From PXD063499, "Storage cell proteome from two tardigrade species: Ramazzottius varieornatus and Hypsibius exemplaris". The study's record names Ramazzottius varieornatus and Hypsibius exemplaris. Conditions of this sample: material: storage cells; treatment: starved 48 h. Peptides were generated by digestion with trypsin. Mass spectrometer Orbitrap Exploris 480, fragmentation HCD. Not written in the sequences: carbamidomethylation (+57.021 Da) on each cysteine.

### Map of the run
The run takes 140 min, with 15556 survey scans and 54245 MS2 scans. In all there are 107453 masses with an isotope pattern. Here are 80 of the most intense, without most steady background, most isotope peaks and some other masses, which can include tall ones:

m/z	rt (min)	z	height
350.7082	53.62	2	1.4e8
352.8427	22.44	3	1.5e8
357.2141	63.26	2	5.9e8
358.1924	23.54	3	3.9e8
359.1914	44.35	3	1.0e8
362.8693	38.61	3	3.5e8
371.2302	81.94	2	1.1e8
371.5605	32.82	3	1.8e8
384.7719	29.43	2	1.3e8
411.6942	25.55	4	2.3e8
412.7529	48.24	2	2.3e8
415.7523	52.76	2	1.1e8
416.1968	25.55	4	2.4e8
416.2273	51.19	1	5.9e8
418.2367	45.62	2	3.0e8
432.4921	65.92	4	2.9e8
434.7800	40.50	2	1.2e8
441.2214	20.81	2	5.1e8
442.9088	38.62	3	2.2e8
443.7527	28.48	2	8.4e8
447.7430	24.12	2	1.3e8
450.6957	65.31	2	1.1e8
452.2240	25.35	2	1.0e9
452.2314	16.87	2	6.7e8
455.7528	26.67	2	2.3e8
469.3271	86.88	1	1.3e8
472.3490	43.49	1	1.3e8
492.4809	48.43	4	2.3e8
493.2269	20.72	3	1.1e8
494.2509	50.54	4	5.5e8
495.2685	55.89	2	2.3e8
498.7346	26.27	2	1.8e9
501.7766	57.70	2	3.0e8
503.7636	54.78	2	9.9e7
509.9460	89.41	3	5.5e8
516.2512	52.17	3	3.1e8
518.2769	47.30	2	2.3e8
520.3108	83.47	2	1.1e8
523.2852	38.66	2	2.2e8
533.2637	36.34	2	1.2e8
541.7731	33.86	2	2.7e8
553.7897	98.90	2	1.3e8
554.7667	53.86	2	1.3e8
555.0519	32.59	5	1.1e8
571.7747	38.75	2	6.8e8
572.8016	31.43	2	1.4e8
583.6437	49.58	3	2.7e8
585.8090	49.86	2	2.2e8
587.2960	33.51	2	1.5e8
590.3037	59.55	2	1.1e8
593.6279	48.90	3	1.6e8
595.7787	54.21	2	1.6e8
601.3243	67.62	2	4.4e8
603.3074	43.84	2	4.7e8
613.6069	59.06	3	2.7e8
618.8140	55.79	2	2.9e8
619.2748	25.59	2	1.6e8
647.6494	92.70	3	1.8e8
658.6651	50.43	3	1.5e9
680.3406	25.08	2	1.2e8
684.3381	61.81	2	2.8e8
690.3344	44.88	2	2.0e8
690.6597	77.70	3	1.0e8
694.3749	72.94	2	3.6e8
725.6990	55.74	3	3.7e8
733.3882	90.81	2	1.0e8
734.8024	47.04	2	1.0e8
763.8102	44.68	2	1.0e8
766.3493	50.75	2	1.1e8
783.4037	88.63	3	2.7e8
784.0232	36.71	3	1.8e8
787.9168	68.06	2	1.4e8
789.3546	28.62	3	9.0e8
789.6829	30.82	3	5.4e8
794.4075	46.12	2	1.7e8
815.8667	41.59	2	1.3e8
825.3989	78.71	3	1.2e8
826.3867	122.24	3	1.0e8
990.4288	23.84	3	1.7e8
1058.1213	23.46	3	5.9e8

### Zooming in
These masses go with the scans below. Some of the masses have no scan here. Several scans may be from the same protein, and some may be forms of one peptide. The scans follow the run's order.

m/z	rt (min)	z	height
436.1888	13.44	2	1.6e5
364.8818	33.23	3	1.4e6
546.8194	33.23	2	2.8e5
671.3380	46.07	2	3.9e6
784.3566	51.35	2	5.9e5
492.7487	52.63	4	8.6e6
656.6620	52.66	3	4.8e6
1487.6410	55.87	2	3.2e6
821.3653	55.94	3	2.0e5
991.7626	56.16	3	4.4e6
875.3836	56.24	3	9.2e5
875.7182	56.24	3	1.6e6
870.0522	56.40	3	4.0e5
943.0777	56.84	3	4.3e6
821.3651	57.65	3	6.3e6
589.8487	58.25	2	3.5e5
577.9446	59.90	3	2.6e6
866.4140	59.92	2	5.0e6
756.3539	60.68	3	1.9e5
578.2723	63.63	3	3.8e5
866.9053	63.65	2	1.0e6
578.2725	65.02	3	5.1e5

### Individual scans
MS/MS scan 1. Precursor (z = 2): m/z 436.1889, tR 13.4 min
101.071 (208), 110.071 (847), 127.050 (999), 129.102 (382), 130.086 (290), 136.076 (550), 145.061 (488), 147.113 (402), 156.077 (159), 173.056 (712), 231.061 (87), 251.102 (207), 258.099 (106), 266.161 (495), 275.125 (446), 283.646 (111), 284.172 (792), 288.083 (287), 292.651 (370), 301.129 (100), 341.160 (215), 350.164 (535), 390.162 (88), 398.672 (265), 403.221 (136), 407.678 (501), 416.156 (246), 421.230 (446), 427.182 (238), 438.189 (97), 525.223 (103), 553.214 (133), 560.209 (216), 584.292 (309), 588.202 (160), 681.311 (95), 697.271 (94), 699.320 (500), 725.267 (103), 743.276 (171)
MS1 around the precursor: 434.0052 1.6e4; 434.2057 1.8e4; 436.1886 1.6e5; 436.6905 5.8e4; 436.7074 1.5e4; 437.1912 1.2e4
Peaks accounted for: 147.113 -> y(1)+ +K; 284.172 -> y(2)+ +H; 421.230 -> y(3)+ +H; 584.292 -> y(4)+ +Y; 292.651 -> y(4)++; 699.320 -> y(5)+ +D; 350.164 -> y(5)++; 407.678 -> y(6)++ +D; 173.056 -> b(2)+ +GD; 288.083 -> b(3)+ +D; 588.202 -> b(5)+ +YH; 725.267 -> b(6)+ +H; 129.102 -> y(1)-H2O+; 130.086 -> y(1)-NH3+; 266.161 -> y(2)-H2O+; 403.221 -> y(3)-H2O+; 681.311 -> y(5)-H2O+; 341.160 -> y(5)-H2O++; 398.672 -> y(6)-H2O++; 145.061 -> a(2)+; 560.209 -> a(5)+; 697.271 -> a(6)+; 427.182 -> precursor-H2O++; 231.061 -> internal DD; 275.125 -> internal HH; 301.129 -> internal YH; 416.156 -> internal DYH; 438.189 -> internal YHH; 553.214 -> internal DYHH; 110.071 -> immonium H; 136.076 -> immonium Y
Proposed peptide: GDDYHHK (prob. 99%)
From: SAHS8 (RvY_02430-1, A0A1D1UJQ1)

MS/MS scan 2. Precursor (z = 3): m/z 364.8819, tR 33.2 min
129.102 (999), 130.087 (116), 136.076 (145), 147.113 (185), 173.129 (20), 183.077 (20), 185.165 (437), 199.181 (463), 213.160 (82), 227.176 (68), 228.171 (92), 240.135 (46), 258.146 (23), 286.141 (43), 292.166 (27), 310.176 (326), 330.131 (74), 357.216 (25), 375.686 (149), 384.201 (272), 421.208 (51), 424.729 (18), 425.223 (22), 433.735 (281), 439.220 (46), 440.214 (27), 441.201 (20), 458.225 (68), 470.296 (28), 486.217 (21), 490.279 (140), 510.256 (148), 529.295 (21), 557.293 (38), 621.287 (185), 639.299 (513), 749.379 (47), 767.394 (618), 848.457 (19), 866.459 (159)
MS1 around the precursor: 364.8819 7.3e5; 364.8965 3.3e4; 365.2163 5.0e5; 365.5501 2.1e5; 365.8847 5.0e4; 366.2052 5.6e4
Peaks accounted for: 147.113 -> y(1)+ +K; 310.176 -> y(2)+ +Y; 439.220 -> y(3)+ +E; 510.256 -> y(4)+ +A; 639.299 -> y(5)+ +E; 767.394 -> y(6)+ +K; 384.201 -> y(6)++; 866.459 -> y(7)+ +V; 433.735 -> y(7)++; 490.279 -> y(8)++ +I; 227.176 -> b(2)+ +II; 129.102 -> y(1)-H2O+; 130.087 -> y(1)-NH3+; 292.166 -> y(2)-H2O+; 421.208 -> y(3)-H2O+; 621.287 -> y(5)-H2O+; 749.379 -> y(6)-H2O+; 375.686 -> y(6)-NH3++; 848.457 -> y(7)-H2O+; 424.729 -> y(7)-H2O++; 425.223 -> y(7)-NH3++; 199.181 -> a(2)+; 185.165 -> internal IV-CO; 213.160 -> internal IV; 228.171 -> internal VK; 240.135 -> internal KE-H2O; 258.146 -> internal KE; 330.131 -> internal EAE; 357.216 -> internal VKE; 458.225 -> internal KEAE; 470.296 -> internal IVKE; 136.076 -> immonium Y
Proposed peptide: IIVKEAEYK (prob. 99%)
From: SAHS8 (RvY_02430-1, A0A1D1UJQ1)

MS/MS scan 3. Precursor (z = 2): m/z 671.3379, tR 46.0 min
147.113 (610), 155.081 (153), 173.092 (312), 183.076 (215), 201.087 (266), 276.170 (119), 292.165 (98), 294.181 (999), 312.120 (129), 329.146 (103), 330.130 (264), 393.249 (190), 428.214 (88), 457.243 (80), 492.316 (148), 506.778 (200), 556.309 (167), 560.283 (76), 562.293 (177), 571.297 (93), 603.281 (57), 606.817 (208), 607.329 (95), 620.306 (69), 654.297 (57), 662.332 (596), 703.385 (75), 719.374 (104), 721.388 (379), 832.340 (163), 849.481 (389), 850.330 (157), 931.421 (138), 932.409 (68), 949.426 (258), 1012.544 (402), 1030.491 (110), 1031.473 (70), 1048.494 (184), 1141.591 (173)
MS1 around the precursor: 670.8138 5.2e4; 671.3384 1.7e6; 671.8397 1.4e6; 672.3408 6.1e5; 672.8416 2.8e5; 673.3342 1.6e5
Peaks accounted for: 147.113 -> y(1)+ +K; 294.181 -> y(2)+ +F; 393.249 -> y(3)+ +V; 492.316 -> y(4)+ +V; 721.388 -> y(6)+ +ND; 849.481 -> y(7)+ +K; 1012.544 -> y(8)+ +Y; 506.778 -> y(8)++; 1141.591 -> y(9)+ +E; 571.297 -> y(9)++; 606.817 -> y(10)++ +A; 201.087 -> b(2)+ +EA; 330.130 -> b(3)+ +E; 949.426 -> b(8)+; 1048.494 -> b(9)+ +V; 276.170 -> y(2)-H2O+; 703.385 -> y(6)-H2O+; 562.293 -> y(9)-H2O++; 183.076 -> b(2)-H2O+; 312.120 -> b(3)-H2O+; 603.281 -> b(5)-H2O+; 832.340 -> b(7)-H2O+; 931.421 -> b(8)-H2O+; 932.409 -> b(8)-NH3+; 1030.491 -> b(9)-H2O+; 1031.473 -> b(9)-NH3+; 173.092 -> a(2)+; 662.332 -> precursor-H2O++; 292.165 -> internal YK; 329.146 -> internal NDV; 428.214 -> internal NDVV; 457.243 -> internal KNDV
Proposed peptide: EAEYKNDVVFK (prob. 99%)
From: SAHS8 (RvY_02430-1, A0A1D1UJQ1)

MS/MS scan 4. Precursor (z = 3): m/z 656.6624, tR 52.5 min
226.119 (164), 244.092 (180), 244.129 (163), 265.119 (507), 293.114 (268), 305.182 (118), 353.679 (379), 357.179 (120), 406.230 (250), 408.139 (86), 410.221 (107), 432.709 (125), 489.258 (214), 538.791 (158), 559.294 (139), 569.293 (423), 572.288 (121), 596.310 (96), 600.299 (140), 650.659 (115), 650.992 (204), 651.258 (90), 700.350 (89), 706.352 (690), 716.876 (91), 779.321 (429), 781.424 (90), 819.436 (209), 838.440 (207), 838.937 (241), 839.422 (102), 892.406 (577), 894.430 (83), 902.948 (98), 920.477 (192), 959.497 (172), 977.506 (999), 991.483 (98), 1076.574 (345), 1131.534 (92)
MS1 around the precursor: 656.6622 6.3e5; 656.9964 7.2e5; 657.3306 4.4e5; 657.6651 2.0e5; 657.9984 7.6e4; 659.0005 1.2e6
Peaks accounted for: 305.182 -> y(3)+ +GTK; 406.230 -> y(4)+ +T; 569.293 -> y(5)+ +Y; 706.352 -> y(6)+ +H; 353.679 -> y(6)++; 819.436 -> y(7)+ +I; 410.221 -> y(7)++; 920.477 -> y(8)+ +T; 977.506 -> y(9)+ +G; 489.258 -> y(9)++; 1076.574 -> y(10)+ +V; 538.791 -> y(10)++; 716.876 -> y(14)++; 838.440 -> y(16)++ +DK; 559.294 -> y(16)+++; 293.114 -> b(2)+ +YE; 408.139 -> b(3)+ +D; 651.258 -> b(5)+ +KD; 779.321 -> b(7)+ +GA; 892.406 -> b(8)+ +L; 700.350 -> b(13)++; 959.497 -> y(9)-H2O+; 1131.534 -> b(11)-H2O+; 265.119 -> a(2)+; 650.659 -> precursor-H2O+++; 650.992 -> precursor-NH3+++; 244.092 -> internal DGA; 244.129 -> internal DK; 357.179 -> internal DGAL; 838.937 -> y(16)++ M+1
Proposed peptide: YEDKDGALVGTIHYTGTK (prob. 99%)
From: SAHS8 (RvY_02430-1, A0A1D1UJQ1)

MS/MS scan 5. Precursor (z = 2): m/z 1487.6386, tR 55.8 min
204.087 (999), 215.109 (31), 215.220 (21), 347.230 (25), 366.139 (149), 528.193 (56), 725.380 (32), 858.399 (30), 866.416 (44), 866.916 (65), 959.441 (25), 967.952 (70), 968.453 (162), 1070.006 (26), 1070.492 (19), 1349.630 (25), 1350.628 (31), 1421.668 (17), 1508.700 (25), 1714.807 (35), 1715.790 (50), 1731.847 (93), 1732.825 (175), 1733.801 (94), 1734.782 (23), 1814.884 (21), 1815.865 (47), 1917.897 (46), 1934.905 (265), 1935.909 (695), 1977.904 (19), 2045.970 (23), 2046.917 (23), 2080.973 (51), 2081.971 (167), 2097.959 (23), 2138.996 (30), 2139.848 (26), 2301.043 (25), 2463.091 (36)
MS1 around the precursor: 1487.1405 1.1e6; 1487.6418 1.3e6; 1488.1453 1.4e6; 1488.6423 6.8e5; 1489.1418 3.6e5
Peaks accounted for: none made
Proposed peptide: not identified

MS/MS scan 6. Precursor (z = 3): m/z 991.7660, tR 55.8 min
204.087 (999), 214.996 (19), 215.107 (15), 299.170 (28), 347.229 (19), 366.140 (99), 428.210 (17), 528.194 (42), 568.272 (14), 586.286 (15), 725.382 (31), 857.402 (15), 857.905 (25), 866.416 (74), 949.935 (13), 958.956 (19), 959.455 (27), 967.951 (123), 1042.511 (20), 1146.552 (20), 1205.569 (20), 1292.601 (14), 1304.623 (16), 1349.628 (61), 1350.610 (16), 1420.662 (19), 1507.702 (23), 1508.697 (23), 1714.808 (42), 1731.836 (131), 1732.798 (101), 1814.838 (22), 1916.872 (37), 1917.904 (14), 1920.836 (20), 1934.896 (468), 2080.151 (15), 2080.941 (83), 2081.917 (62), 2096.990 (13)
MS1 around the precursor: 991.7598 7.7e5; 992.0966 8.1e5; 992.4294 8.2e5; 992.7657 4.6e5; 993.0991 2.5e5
Peaks accounted for: 347.229 -> y(3)+ +TVK; 725.382 -> y(7)+; 1146.552 -> y(11)+; 1304.623 -> y(13)+ +SA; 299.170 -> b(3)+ +LGQ; 428.210 -> b(4)+ +E; 586.286 -> b(6)+ +SA; 568.272 -> b(6)-H2O+; 204.087 -> ox HexNAc; 366.140 -> ox HexHexNAc; 528.194 -> ox Hex2HexNAc; 866.416 -> Y0++; 967.951 -> Y1++; 1731.836 -> Y0+; 1934.896 -> Y1+; 2080.941 -> Y1+Fuc+
Proposed peptide: LGQESAGSYN(+1241.45)GSSFTVK (prob. 90%)
From: SAHS8 (RvY_02430-1, A0A1D1UJQ1)

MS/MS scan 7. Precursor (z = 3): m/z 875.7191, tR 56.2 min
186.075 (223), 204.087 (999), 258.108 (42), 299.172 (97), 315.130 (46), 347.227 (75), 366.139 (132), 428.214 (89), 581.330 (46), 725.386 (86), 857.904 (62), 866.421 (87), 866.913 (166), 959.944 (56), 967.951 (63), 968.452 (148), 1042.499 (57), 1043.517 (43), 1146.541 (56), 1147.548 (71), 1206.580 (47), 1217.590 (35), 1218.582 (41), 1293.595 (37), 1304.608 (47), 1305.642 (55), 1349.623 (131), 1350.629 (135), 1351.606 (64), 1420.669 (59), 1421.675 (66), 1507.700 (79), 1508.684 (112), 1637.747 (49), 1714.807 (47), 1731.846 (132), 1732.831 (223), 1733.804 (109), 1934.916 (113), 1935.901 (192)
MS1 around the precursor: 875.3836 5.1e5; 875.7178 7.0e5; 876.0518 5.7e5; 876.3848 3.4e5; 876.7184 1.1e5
Peaks accounted for: 347.227 -> y(3)+ +TVK; 581.330 -> y(5)+ +SF; 725.386 -> y(7)+ +GS; 1146.541 -> y(11)+; 1217.590 -> y(12)+ +A; 1304.608 -> y(13)+ +S; 299.172 -> b(3)+ +LGQ; 428.214 -> b(4)+ +E; 186.075 -> ox HexNAc-H2O; 204.087 -> ox HexNAc; 366.139 -> ox HexHexNAc; 866.421 -> Y0++; 967.951 -> Y1++; 1731.846 -> Y0+; 1934.916 -> Y1+; 258.108 -> internal QE; 315.130 -> internal GQE; 968.452 -> Y1++ M+1; 1147.548 -> y(11)+ M+1
Proposed peptide: LGQESAGSYN(+892.32)GSSFTVK via the M+1 peak (prob. 90%)
From: SAHS8 (RvY_02430-1, A0A1D1UJQ1)

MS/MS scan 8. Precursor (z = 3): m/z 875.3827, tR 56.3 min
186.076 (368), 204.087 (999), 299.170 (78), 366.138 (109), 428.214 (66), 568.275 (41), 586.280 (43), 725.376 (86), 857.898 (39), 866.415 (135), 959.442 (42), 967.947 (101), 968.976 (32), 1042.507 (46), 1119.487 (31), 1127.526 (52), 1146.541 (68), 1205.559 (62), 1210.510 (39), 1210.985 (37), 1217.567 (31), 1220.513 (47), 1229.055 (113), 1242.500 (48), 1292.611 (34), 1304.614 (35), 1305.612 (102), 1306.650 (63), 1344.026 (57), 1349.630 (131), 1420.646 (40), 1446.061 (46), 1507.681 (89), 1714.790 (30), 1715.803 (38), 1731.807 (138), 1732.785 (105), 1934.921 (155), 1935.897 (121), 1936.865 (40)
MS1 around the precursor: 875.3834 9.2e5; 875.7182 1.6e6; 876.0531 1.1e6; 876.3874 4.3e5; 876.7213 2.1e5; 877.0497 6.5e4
Peaks accounted for: 725.376 -> y(7)+; 1146.541 -> y(11)+; 1217.567 -> y(12)+ +A; 1304.614 -> y(13)+ +S; 299.170 -> b(3)+ +LGQ; 428.214 -> b(4)+ +E; 586.280 -> b(6)+ +SA; 568.275 -> b(6)-H2O+; 1220.513 -> b(13)-H2O+; 186.076 -> ox HexNAc-H2O; 204.087 -> ox HexNAc; 366.138 -> ox HexHexNAc; 866.415 -> Y0++; 967.947 -> Y1++; 1731.807 -> Y0+; 1934.921 -> Y1+
Proposed peptide: LGQESAGSYN(+892.32)GSSFTVK (prob. 90%)
From: SAHS8 (RvY_02430-1, A0A1D1UJQ1)

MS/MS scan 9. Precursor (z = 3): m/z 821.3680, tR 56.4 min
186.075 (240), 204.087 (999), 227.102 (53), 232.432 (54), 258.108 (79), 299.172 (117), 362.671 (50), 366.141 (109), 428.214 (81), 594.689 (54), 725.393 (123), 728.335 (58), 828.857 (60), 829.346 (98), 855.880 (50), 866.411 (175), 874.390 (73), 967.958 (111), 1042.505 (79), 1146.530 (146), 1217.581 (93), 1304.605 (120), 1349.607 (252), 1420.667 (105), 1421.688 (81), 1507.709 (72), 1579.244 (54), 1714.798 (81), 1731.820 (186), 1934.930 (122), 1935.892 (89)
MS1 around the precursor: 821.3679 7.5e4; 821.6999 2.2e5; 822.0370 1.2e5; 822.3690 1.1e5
Peaks accounted for: 725.393 -> y(7)+; 1146.530 -> y(11)+; 1217.581 -> y(12)+ +A; 1304.605 -> y(13)+ +S; 299.172 -> b(3)+ +LGQ; 428.214 -> b(4)+ +E; 186.075 -> ox HexNAc-H2O; 204.087 -> ox HexNAc; 366.141 -> ox HexHexNAc; 866.411 -> Y0++; 967.958 -> Y1++; 1731.820 -> Y0+; 1934.930 -> Y1+; 258.108 -> internal QE
Proposed peptide: LGQESAGSYN(+730.26)GSSFTVK (prob. 90%)
From: SAHS8 (RvY_02430-1, A0A1D1UJQ1)

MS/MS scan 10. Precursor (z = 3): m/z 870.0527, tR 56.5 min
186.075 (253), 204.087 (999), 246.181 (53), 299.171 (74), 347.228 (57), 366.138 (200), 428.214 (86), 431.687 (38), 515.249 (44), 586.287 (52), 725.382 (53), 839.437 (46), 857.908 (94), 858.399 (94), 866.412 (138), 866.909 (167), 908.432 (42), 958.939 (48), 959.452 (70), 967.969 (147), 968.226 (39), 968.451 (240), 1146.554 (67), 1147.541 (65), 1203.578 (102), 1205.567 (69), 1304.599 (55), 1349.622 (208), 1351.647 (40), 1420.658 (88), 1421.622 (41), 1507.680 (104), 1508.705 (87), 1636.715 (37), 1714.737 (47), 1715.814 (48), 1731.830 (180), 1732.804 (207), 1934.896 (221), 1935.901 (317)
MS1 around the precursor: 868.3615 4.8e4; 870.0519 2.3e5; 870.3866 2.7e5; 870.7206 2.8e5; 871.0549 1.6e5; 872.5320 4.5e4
Peaks accounted for: 246.181 -> y(2)+ +VK; 347.228 -> y(3)+ +T; 725.382 -> y(7)+; 839.437 -> y(8)+ +N; 1146.554 -> y(11)+ +GSY; 1304.599 -> y(13)+ +SA; 299.171 -> b(3)+ +LGQ; 428.214 -> b(4)+ +E; 515.249 -> b(5)+ +S; 586.287 -> b(6)+ +A; 186.075 -> ox HexNAc-H2O; 204.087 -> ox HexNAc; 366.138 -> ox HexHexNAc; 866.412 -> Y0++; 967.969 -> Y1++; 1731.830 -> Y0+; 1934.896 -> Y1+; 866.909 -> Y0++ M+1; 1935.901 -> Y1+ M+1
Proposed peptide: LGQESAGSYNGSSFTVK, glycosylated (about 876 Da of glycan, composition uncertain) (prob. 90%)
From: SAHS8 (RvY_02430-1, A0A1D1UJQ1)

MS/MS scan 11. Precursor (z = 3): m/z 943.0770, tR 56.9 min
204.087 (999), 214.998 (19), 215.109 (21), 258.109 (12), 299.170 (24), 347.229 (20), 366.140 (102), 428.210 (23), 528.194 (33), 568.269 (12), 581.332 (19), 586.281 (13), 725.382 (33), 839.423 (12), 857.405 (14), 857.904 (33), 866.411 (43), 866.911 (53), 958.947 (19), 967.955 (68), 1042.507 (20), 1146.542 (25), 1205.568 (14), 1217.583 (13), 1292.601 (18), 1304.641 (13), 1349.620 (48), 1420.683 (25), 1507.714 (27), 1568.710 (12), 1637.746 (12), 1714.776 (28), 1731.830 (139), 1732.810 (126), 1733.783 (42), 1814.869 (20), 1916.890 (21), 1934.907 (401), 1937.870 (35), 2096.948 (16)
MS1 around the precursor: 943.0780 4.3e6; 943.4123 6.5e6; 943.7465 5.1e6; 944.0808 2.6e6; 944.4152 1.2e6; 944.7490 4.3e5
Peaks accounted for: 347.229 -> y(3)+ +TVK; 581.332 -> y(5)+ +SF; 725.382 -> y(7)+ +GS; 839.423 -> y(8)+ +N; 1146.542 -> y(11)+ +GSY; 1217.583 -> y(12)+ +A; 299.170 -> b(3)+ +LGQ; 428.210 -> b(4)+ +E; 586.281 -> b(6)+ +SA; 568.269 -> b(6)-H2O+; 204.087 -> ox HexNAc; 366.140 -> ox HexHexNAc; 528.194 -> ox Hex2HexNAc; 866.411 -> Y0++; 967.955 -> Y1++; 1731.830 -> Y0+; 1934.907 -> Y1+; 258.109 -> internal QE; 866.911 -> Y0++ M+1
Proposed peptide: LGQESAGSYN(+1095.40)GSSFTVK (prob. 90%)
From: SAHS8 (RvY_02430-1, A0A1D1UJQ1)

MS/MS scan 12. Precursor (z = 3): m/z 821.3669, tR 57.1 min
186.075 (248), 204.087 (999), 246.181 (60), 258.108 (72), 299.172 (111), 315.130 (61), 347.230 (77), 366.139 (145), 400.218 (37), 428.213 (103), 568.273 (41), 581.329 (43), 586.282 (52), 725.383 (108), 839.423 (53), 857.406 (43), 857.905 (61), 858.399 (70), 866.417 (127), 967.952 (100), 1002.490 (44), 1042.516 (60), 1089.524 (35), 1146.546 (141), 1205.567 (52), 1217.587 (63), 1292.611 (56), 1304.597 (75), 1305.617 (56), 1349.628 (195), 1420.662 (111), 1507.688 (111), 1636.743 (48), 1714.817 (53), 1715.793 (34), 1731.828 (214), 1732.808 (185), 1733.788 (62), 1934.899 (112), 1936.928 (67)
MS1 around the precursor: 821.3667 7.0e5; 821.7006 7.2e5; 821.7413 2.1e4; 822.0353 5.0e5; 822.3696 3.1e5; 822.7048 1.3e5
Peaks accounted for: 246.181 -> y(2)+ +VK; 347.230 -> y(3)+ +T; 581.329 -> y(5)+ +SF; 725.383 -> y(7)+ +GS; 839.423 -> y(8)+ +N; 1002.490 -> y(9)+ +Y; 1089.524 -> y(10)+ +S; 1146.546 -> y(11)+ +G; 1217.587 -> y(12)+ +A; 1304.597 -> y(13)+ +S; 299.172 -> b(3)+ +LGQ; 428.213 -> b(4)+ +E; 586.282 -> b(6)+ +SA; 568.273 -> b(6)-H2O+; 400.218 -> a(4)+; 186.075 -> ox HexNAc-H2O; 204.087 -> ox HexNAc; 366.139 -> ox HexHexNAc; 866.417 -> Y0++; 967.952 -> Y1++; 1731.828 -> Y0+; 1934.899 -> Y1+; 258.108 -> internal QE; 315.130 -> internal GQE
Proposed peptide: LGQESAGSYN(+730.26)GSSFTVK (prob. 90%)
From: SAHS8 (RvY_02430-1, A0A1D1UJQ1)

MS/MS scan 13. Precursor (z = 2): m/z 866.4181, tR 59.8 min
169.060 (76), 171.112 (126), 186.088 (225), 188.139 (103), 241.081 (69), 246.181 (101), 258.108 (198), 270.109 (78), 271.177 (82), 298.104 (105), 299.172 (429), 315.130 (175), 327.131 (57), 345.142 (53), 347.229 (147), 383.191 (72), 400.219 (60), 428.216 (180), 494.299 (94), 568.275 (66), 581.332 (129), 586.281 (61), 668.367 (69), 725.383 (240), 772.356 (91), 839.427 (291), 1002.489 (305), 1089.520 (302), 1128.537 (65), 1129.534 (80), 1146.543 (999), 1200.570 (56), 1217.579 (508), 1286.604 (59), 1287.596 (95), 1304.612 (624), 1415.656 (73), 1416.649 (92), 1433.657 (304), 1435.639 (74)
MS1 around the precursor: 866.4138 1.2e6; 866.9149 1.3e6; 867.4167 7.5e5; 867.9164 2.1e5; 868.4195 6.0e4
Peaks accounted for: 246.181 -> y(2)+ +VK; 347.229 -> y(3)+ +T; 494.299 -> y(4)+ +F; 581.332 -> y(5)+ +S; 668.367 -> y(6)+ +S; 725.383 -> y(7)+ +G; 839.427 -> y(8)+ +N; 1002.489 -> y(9)+ +Y; 1089.520 -> y(10)+ +S; 1146.543 -> y(11)+ +G; 1217.579 -> y(12)+ +A; 1304.612 -> y(13)+ +S; 1433.657 -> y(14)+ +E; 171.112 -> b(2)+ +LG; 299.172 -> b(3)+ +Q; 428.216 -> b(4)+ +E; 586.281 -> b(6)+ +SA; 1128.537 -> y(11)-H2O+; 1286.604 -> y(13)-H2O+; 1287.596 -> y(13)-NH3+; 1415.656 -> y(14)-H2O+; 772.356 -> y(15)-H2O++; 568.275 -> b(6)-H2O+; 271.177 -> a(3)+; 400.219 -> a(4)+; 186.088 -> internal GQ; 258.108 -> internal QE; 315.130 -> internal GQE; 327.131 -> internal QES-H2O; 345.142 -> internal QES; 1129.534 -> y(11)-H2O+ M+1; 1416.649 -> y(14)-H2O+ M+1
Proposed peptide: LGQESAGSYNGSSFTVK (prob. 90%)
From: SAHS8 (RvY_02430-1, A0A1D1UJQ1)

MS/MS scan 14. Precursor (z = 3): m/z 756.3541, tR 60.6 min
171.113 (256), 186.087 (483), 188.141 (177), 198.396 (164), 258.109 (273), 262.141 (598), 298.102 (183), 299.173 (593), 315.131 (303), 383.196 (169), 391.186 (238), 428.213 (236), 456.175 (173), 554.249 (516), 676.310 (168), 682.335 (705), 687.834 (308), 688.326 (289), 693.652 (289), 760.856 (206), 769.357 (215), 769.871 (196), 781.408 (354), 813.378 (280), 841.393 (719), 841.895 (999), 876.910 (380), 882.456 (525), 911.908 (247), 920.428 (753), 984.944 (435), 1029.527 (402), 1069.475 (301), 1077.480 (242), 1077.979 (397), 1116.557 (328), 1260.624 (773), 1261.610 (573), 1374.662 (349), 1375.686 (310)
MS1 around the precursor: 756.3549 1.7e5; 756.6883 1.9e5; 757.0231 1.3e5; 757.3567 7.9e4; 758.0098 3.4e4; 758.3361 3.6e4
Relative to scan 13, this peptide measures about 535.22 Da heavier. Shared peaks include that scan's b(2)+, b(3)+ and b(4)+. Moved by the same mass: that scan's y(2)+ to 781.408 (y(6)+ here), y(3)+ to 882.456 (y(7)+ here), y(4)+ to 1029.527 (y(8)+ here), y(5)+ to 1116.557 (y(9)+ here), y(7)+ to 1260.624 (y(11)+ here).
Peaks accounted for: 262.141 -> y(2)+ +DK; 391.186 -> y(3)+ +E; 554.249 -> y(4)+ +Y; 682.335 -> y(5)+ +K; 781.408 -> y(6)+ +V; 882.456 -> y(7)+ +T; 1029.527 -> y(8)+ +F; 1116.557 -> y(9)+ +S; 1260.624 -> y(11)+ +GS; 1374.662 -> y(12)+ +N; 687.834 -> y(12)++; 769.357 -> y(13)++ +Y; 841.393 -> y(15)++ +GS; 876.910 -> y(16)++ +A; 920.428 -> y(17)++ +S; 984.944 -> y(18)++ +E; 1077.480 -> y(20)++ +GQ; 171.113 -> b(2)+ +LG; 299.173 -> b(3)+ +Q; 428.213 -> b(4)+ +E; 760.856 -> y(13)-NH3++; 911.908 -> y(17)-NH3++; 186.087 -> internal GQ; 258.109 -> internal QE; 315.131 -> internal GQE; 841.895 -> y(15)++ M+1; 1077.979 -> y(20)++ M+1
Proposed peptide: LGQESAGSYNGSSFTVKYEDK (prob. 99%)
From: SAHS8 (RvY_02430-1, A0A1D1UJQ1)

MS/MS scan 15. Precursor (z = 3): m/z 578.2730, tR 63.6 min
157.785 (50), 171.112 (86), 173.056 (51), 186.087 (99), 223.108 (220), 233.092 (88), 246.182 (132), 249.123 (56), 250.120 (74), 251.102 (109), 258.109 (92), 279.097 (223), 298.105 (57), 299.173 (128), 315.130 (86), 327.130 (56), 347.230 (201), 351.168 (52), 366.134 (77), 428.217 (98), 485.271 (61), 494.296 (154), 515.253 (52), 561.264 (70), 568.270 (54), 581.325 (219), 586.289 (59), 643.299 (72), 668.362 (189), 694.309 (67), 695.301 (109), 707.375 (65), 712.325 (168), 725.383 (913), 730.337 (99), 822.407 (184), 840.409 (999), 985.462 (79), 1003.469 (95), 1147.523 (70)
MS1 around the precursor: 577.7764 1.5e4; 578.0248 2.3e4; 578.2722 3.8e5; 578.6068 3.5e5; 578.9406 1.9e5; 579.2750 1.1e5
Against scan 13, the neutral mass is about 0.98 Da heavier. Shared peaks include that scan's b(4)+, b(6)+, y(2)+, y(3)+, y(4)+, y(5)+, y(6)+ and y(7)+. Shifted by that mass: that scan's y(8)+ to 840.409, y(9)+ to 1003.469, y(11)+ to 1147.523.
Peaks accounted for: 246.182 -> y(2)+ +VK; 347.230 -> y(3)+ +T; 494.296 -> y(4)+ +F; 581.325 -> y(5)+ +S; 668.362 -> y(6)+ +S; 725.383 -> y(7)+ +G; 840.409 -> y(8)+ +N(+0.98); 1003.469 -> y(9)+ +Y; 1147.523 -> y(11)+ +GS; 171.112 -> b(2)+ +LG; 299.173 -> b(3)+ +Q; 428.217 -> b(4)+ +E; 515.253 -> b(5)+ +S; 586.289 -> b(6)+ +A; 643.299 -> b(7)+ +G; 730.337 -> b(8)+ +S; 707.375 -> y(7)-H2O+; 822.407 -> y(8)-H2O+; 985.462 -> y(9)-H2O+; 568.270 -> b(6)-H2O+; 712.325 -> b(8)-H2O+; 173.056 -> internal N(+0.98)G; 186.087 -> internal GQ; 223.108 -> internal SY-CO; 233.092 -> internal SY-H2O; 249.123 -> internal FT; 251.102 -> internal SY; 258.109 -> internal QE; 279.097 -> internal YN(+0.98); 315.130 -> internal GQE
Proposed peptide: LGQESAGSYN(+0.98)GSSFTVK (prob. 99%)
From: SAHS8 (RvY_02430-1, A0A1D1UJQ1)

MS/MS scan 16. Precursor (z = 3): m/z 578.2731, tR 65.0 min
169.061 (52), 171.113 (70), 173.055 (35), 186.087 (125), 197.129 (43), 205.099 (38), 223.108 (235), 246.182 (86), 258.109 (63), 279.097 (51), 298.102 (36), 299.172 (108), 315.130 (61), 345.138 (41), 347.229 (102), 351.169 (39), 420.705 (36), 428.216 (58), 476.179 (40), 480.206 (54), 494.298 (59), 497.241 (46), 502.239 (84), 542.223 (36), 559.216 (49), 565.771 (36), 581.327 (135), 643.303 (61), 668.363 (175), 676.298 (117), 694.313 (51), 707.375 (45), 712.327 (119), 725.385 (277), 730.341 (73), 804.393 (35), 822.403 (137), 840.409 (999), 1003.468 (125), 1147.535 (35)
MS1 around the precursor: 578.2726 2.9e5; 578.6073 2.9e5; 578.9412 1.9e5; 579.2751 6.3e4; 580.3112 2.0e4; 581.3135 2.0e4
Same precursor as scan 15. Shared peaks include that scan's y(3)+, y(4)+, y(5)+, y(6)+, y(7)+, y(8)+, y(9)+ and y(11)+.
Peaks accounted for: 246.182 -> y(2)+ +VK; 347.229 -> y(3)+ +T; 494.298 -> y(4)+ +F; 581.327 -> y(5)+ +S; 668.363 -> y(6)+ +S; 725.385 -> y(7)+ +G; 840.409 -> y(8)+ +N(+0.98); 420.705 -> y(8)++; 1003.468 -> y(9)+ +Y; 502.239 -> y(9)++; 1147.535 -> y(11)+ +GS; 171.113 -> b(2)+ +LG; 299.172 -> b(3)+ +Q; 428.216 -> b(4)+ +E; 643.303 -> b(7)+ +SAG; 730.341 -> b(8)+ +S; 707.375 -> y(7)-H2O+; 822.403 -> y(8)-H2O+; 497.241 -> b(5)-H2O+; 712.327 -> b(8)-H2O+; 173.055 -> internal N(+0.98)G; 186.087 -> internal GQ; 258.109 -> internal QE; 279.097 -> internal YN(+0.98); 315.130 -> internal GQE
Proposed peptide: LGQESAGSYN(+0.98)GSSFTVK (prob. 99%)
From: SAHS8 (RvY_02430-1, A0A1D1UJQ1)

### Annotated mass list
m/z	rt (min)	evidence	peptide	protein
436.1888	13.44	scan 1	GDDYHHK	SAHS8 (A0A1D1UJQ1)
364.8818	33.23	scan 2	IIVKEAEYK	SAHS8 (A0A1D1UJQ1)
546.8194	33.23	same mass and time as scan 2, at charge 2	IIVKEAEYK	SAHS8 (A0A1D1UJQ1)
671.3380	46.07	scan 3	EAEYKNDVVFK	SAHS8 (A0A1D1UJQ1)
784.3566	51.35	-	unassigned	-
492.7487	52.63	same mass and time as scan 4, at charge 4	YEDKDGALVGTIHYTGTK	SAHS8 (A0A1D1UJQ1)
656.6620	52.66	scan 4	YEDKDGALVGTIHYTGTK	SAHS8 (A0A1D1UJQ1)
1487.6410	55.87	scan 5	unassigned	-
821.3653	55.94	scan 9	LGQESAGSYN(+730.26)GSSFTVK	SAHS8 (A0A1D1UJQ1)
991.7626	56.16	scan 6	LGQESAGSYN(+1241.45)GSSFTVK	SAHS8 (A0A1D1UJQ1)
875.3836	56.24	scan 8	LGQESAGSYN(+892.32)GSSFTVK	SAHS8 (A0A1D1UJQ1)
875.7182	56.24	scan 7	LGQESAGSYN(+892.32)GSSFTVK via the M+1 peak	SAHS8 (A0A1D1UJQ1)
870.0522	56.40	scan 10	LGQESAGSYNGSSFTVK carrying about 876 Da of N-glycan of unsettled composition	SAHS8 (A0A1D1UJQ1)
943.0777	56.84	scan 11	LGQESAGSYN(+1095.40)GSSFTVK	SAHS8 (A0A1D1UJQ1)
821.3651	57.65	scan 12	LGQESAGSYN(+730.26)GSSFTVK	SAHS8 (A0A1D1UJQ1)
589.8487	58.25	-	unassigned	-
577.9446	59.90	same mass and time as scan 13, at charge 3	LGQESAGSYNGSSFTVK	SAHS8 (A0A1D1UJQ1)
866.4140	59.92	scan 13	LGQESAGSYNGSSFTVK	SAHS8 (A0A1D1UJQ1)
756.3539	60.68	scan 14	LGQESAGSYNGSSFTVKYEDK	SAHS8 (A0A1D1UJQ1)
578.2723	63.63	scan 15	LGQESAGSYN(+0.98)GSSFTVK	SAHS8 (A0A1D1UJQ1)
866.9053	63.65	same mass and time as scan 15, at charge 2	LGQESAGSYN(+0.98)GSSFTVK	SAHS8 (A0A1D1UJQ1)
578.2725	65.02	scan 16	LGQESAGSYN(+0.98)GSSFTVK	SAHS8 (A0A1D1UJQ1)

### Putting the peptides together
- Scans 1, 2, 3, 4, 6, 7, 8, 9, 10, 11, 12, 13, 14, 15 and 16: 6 peptides of SAHS8 (RvY_02430-1, A0A1D1UJQ1). These scans cover residues 79-135 of its 173 residues.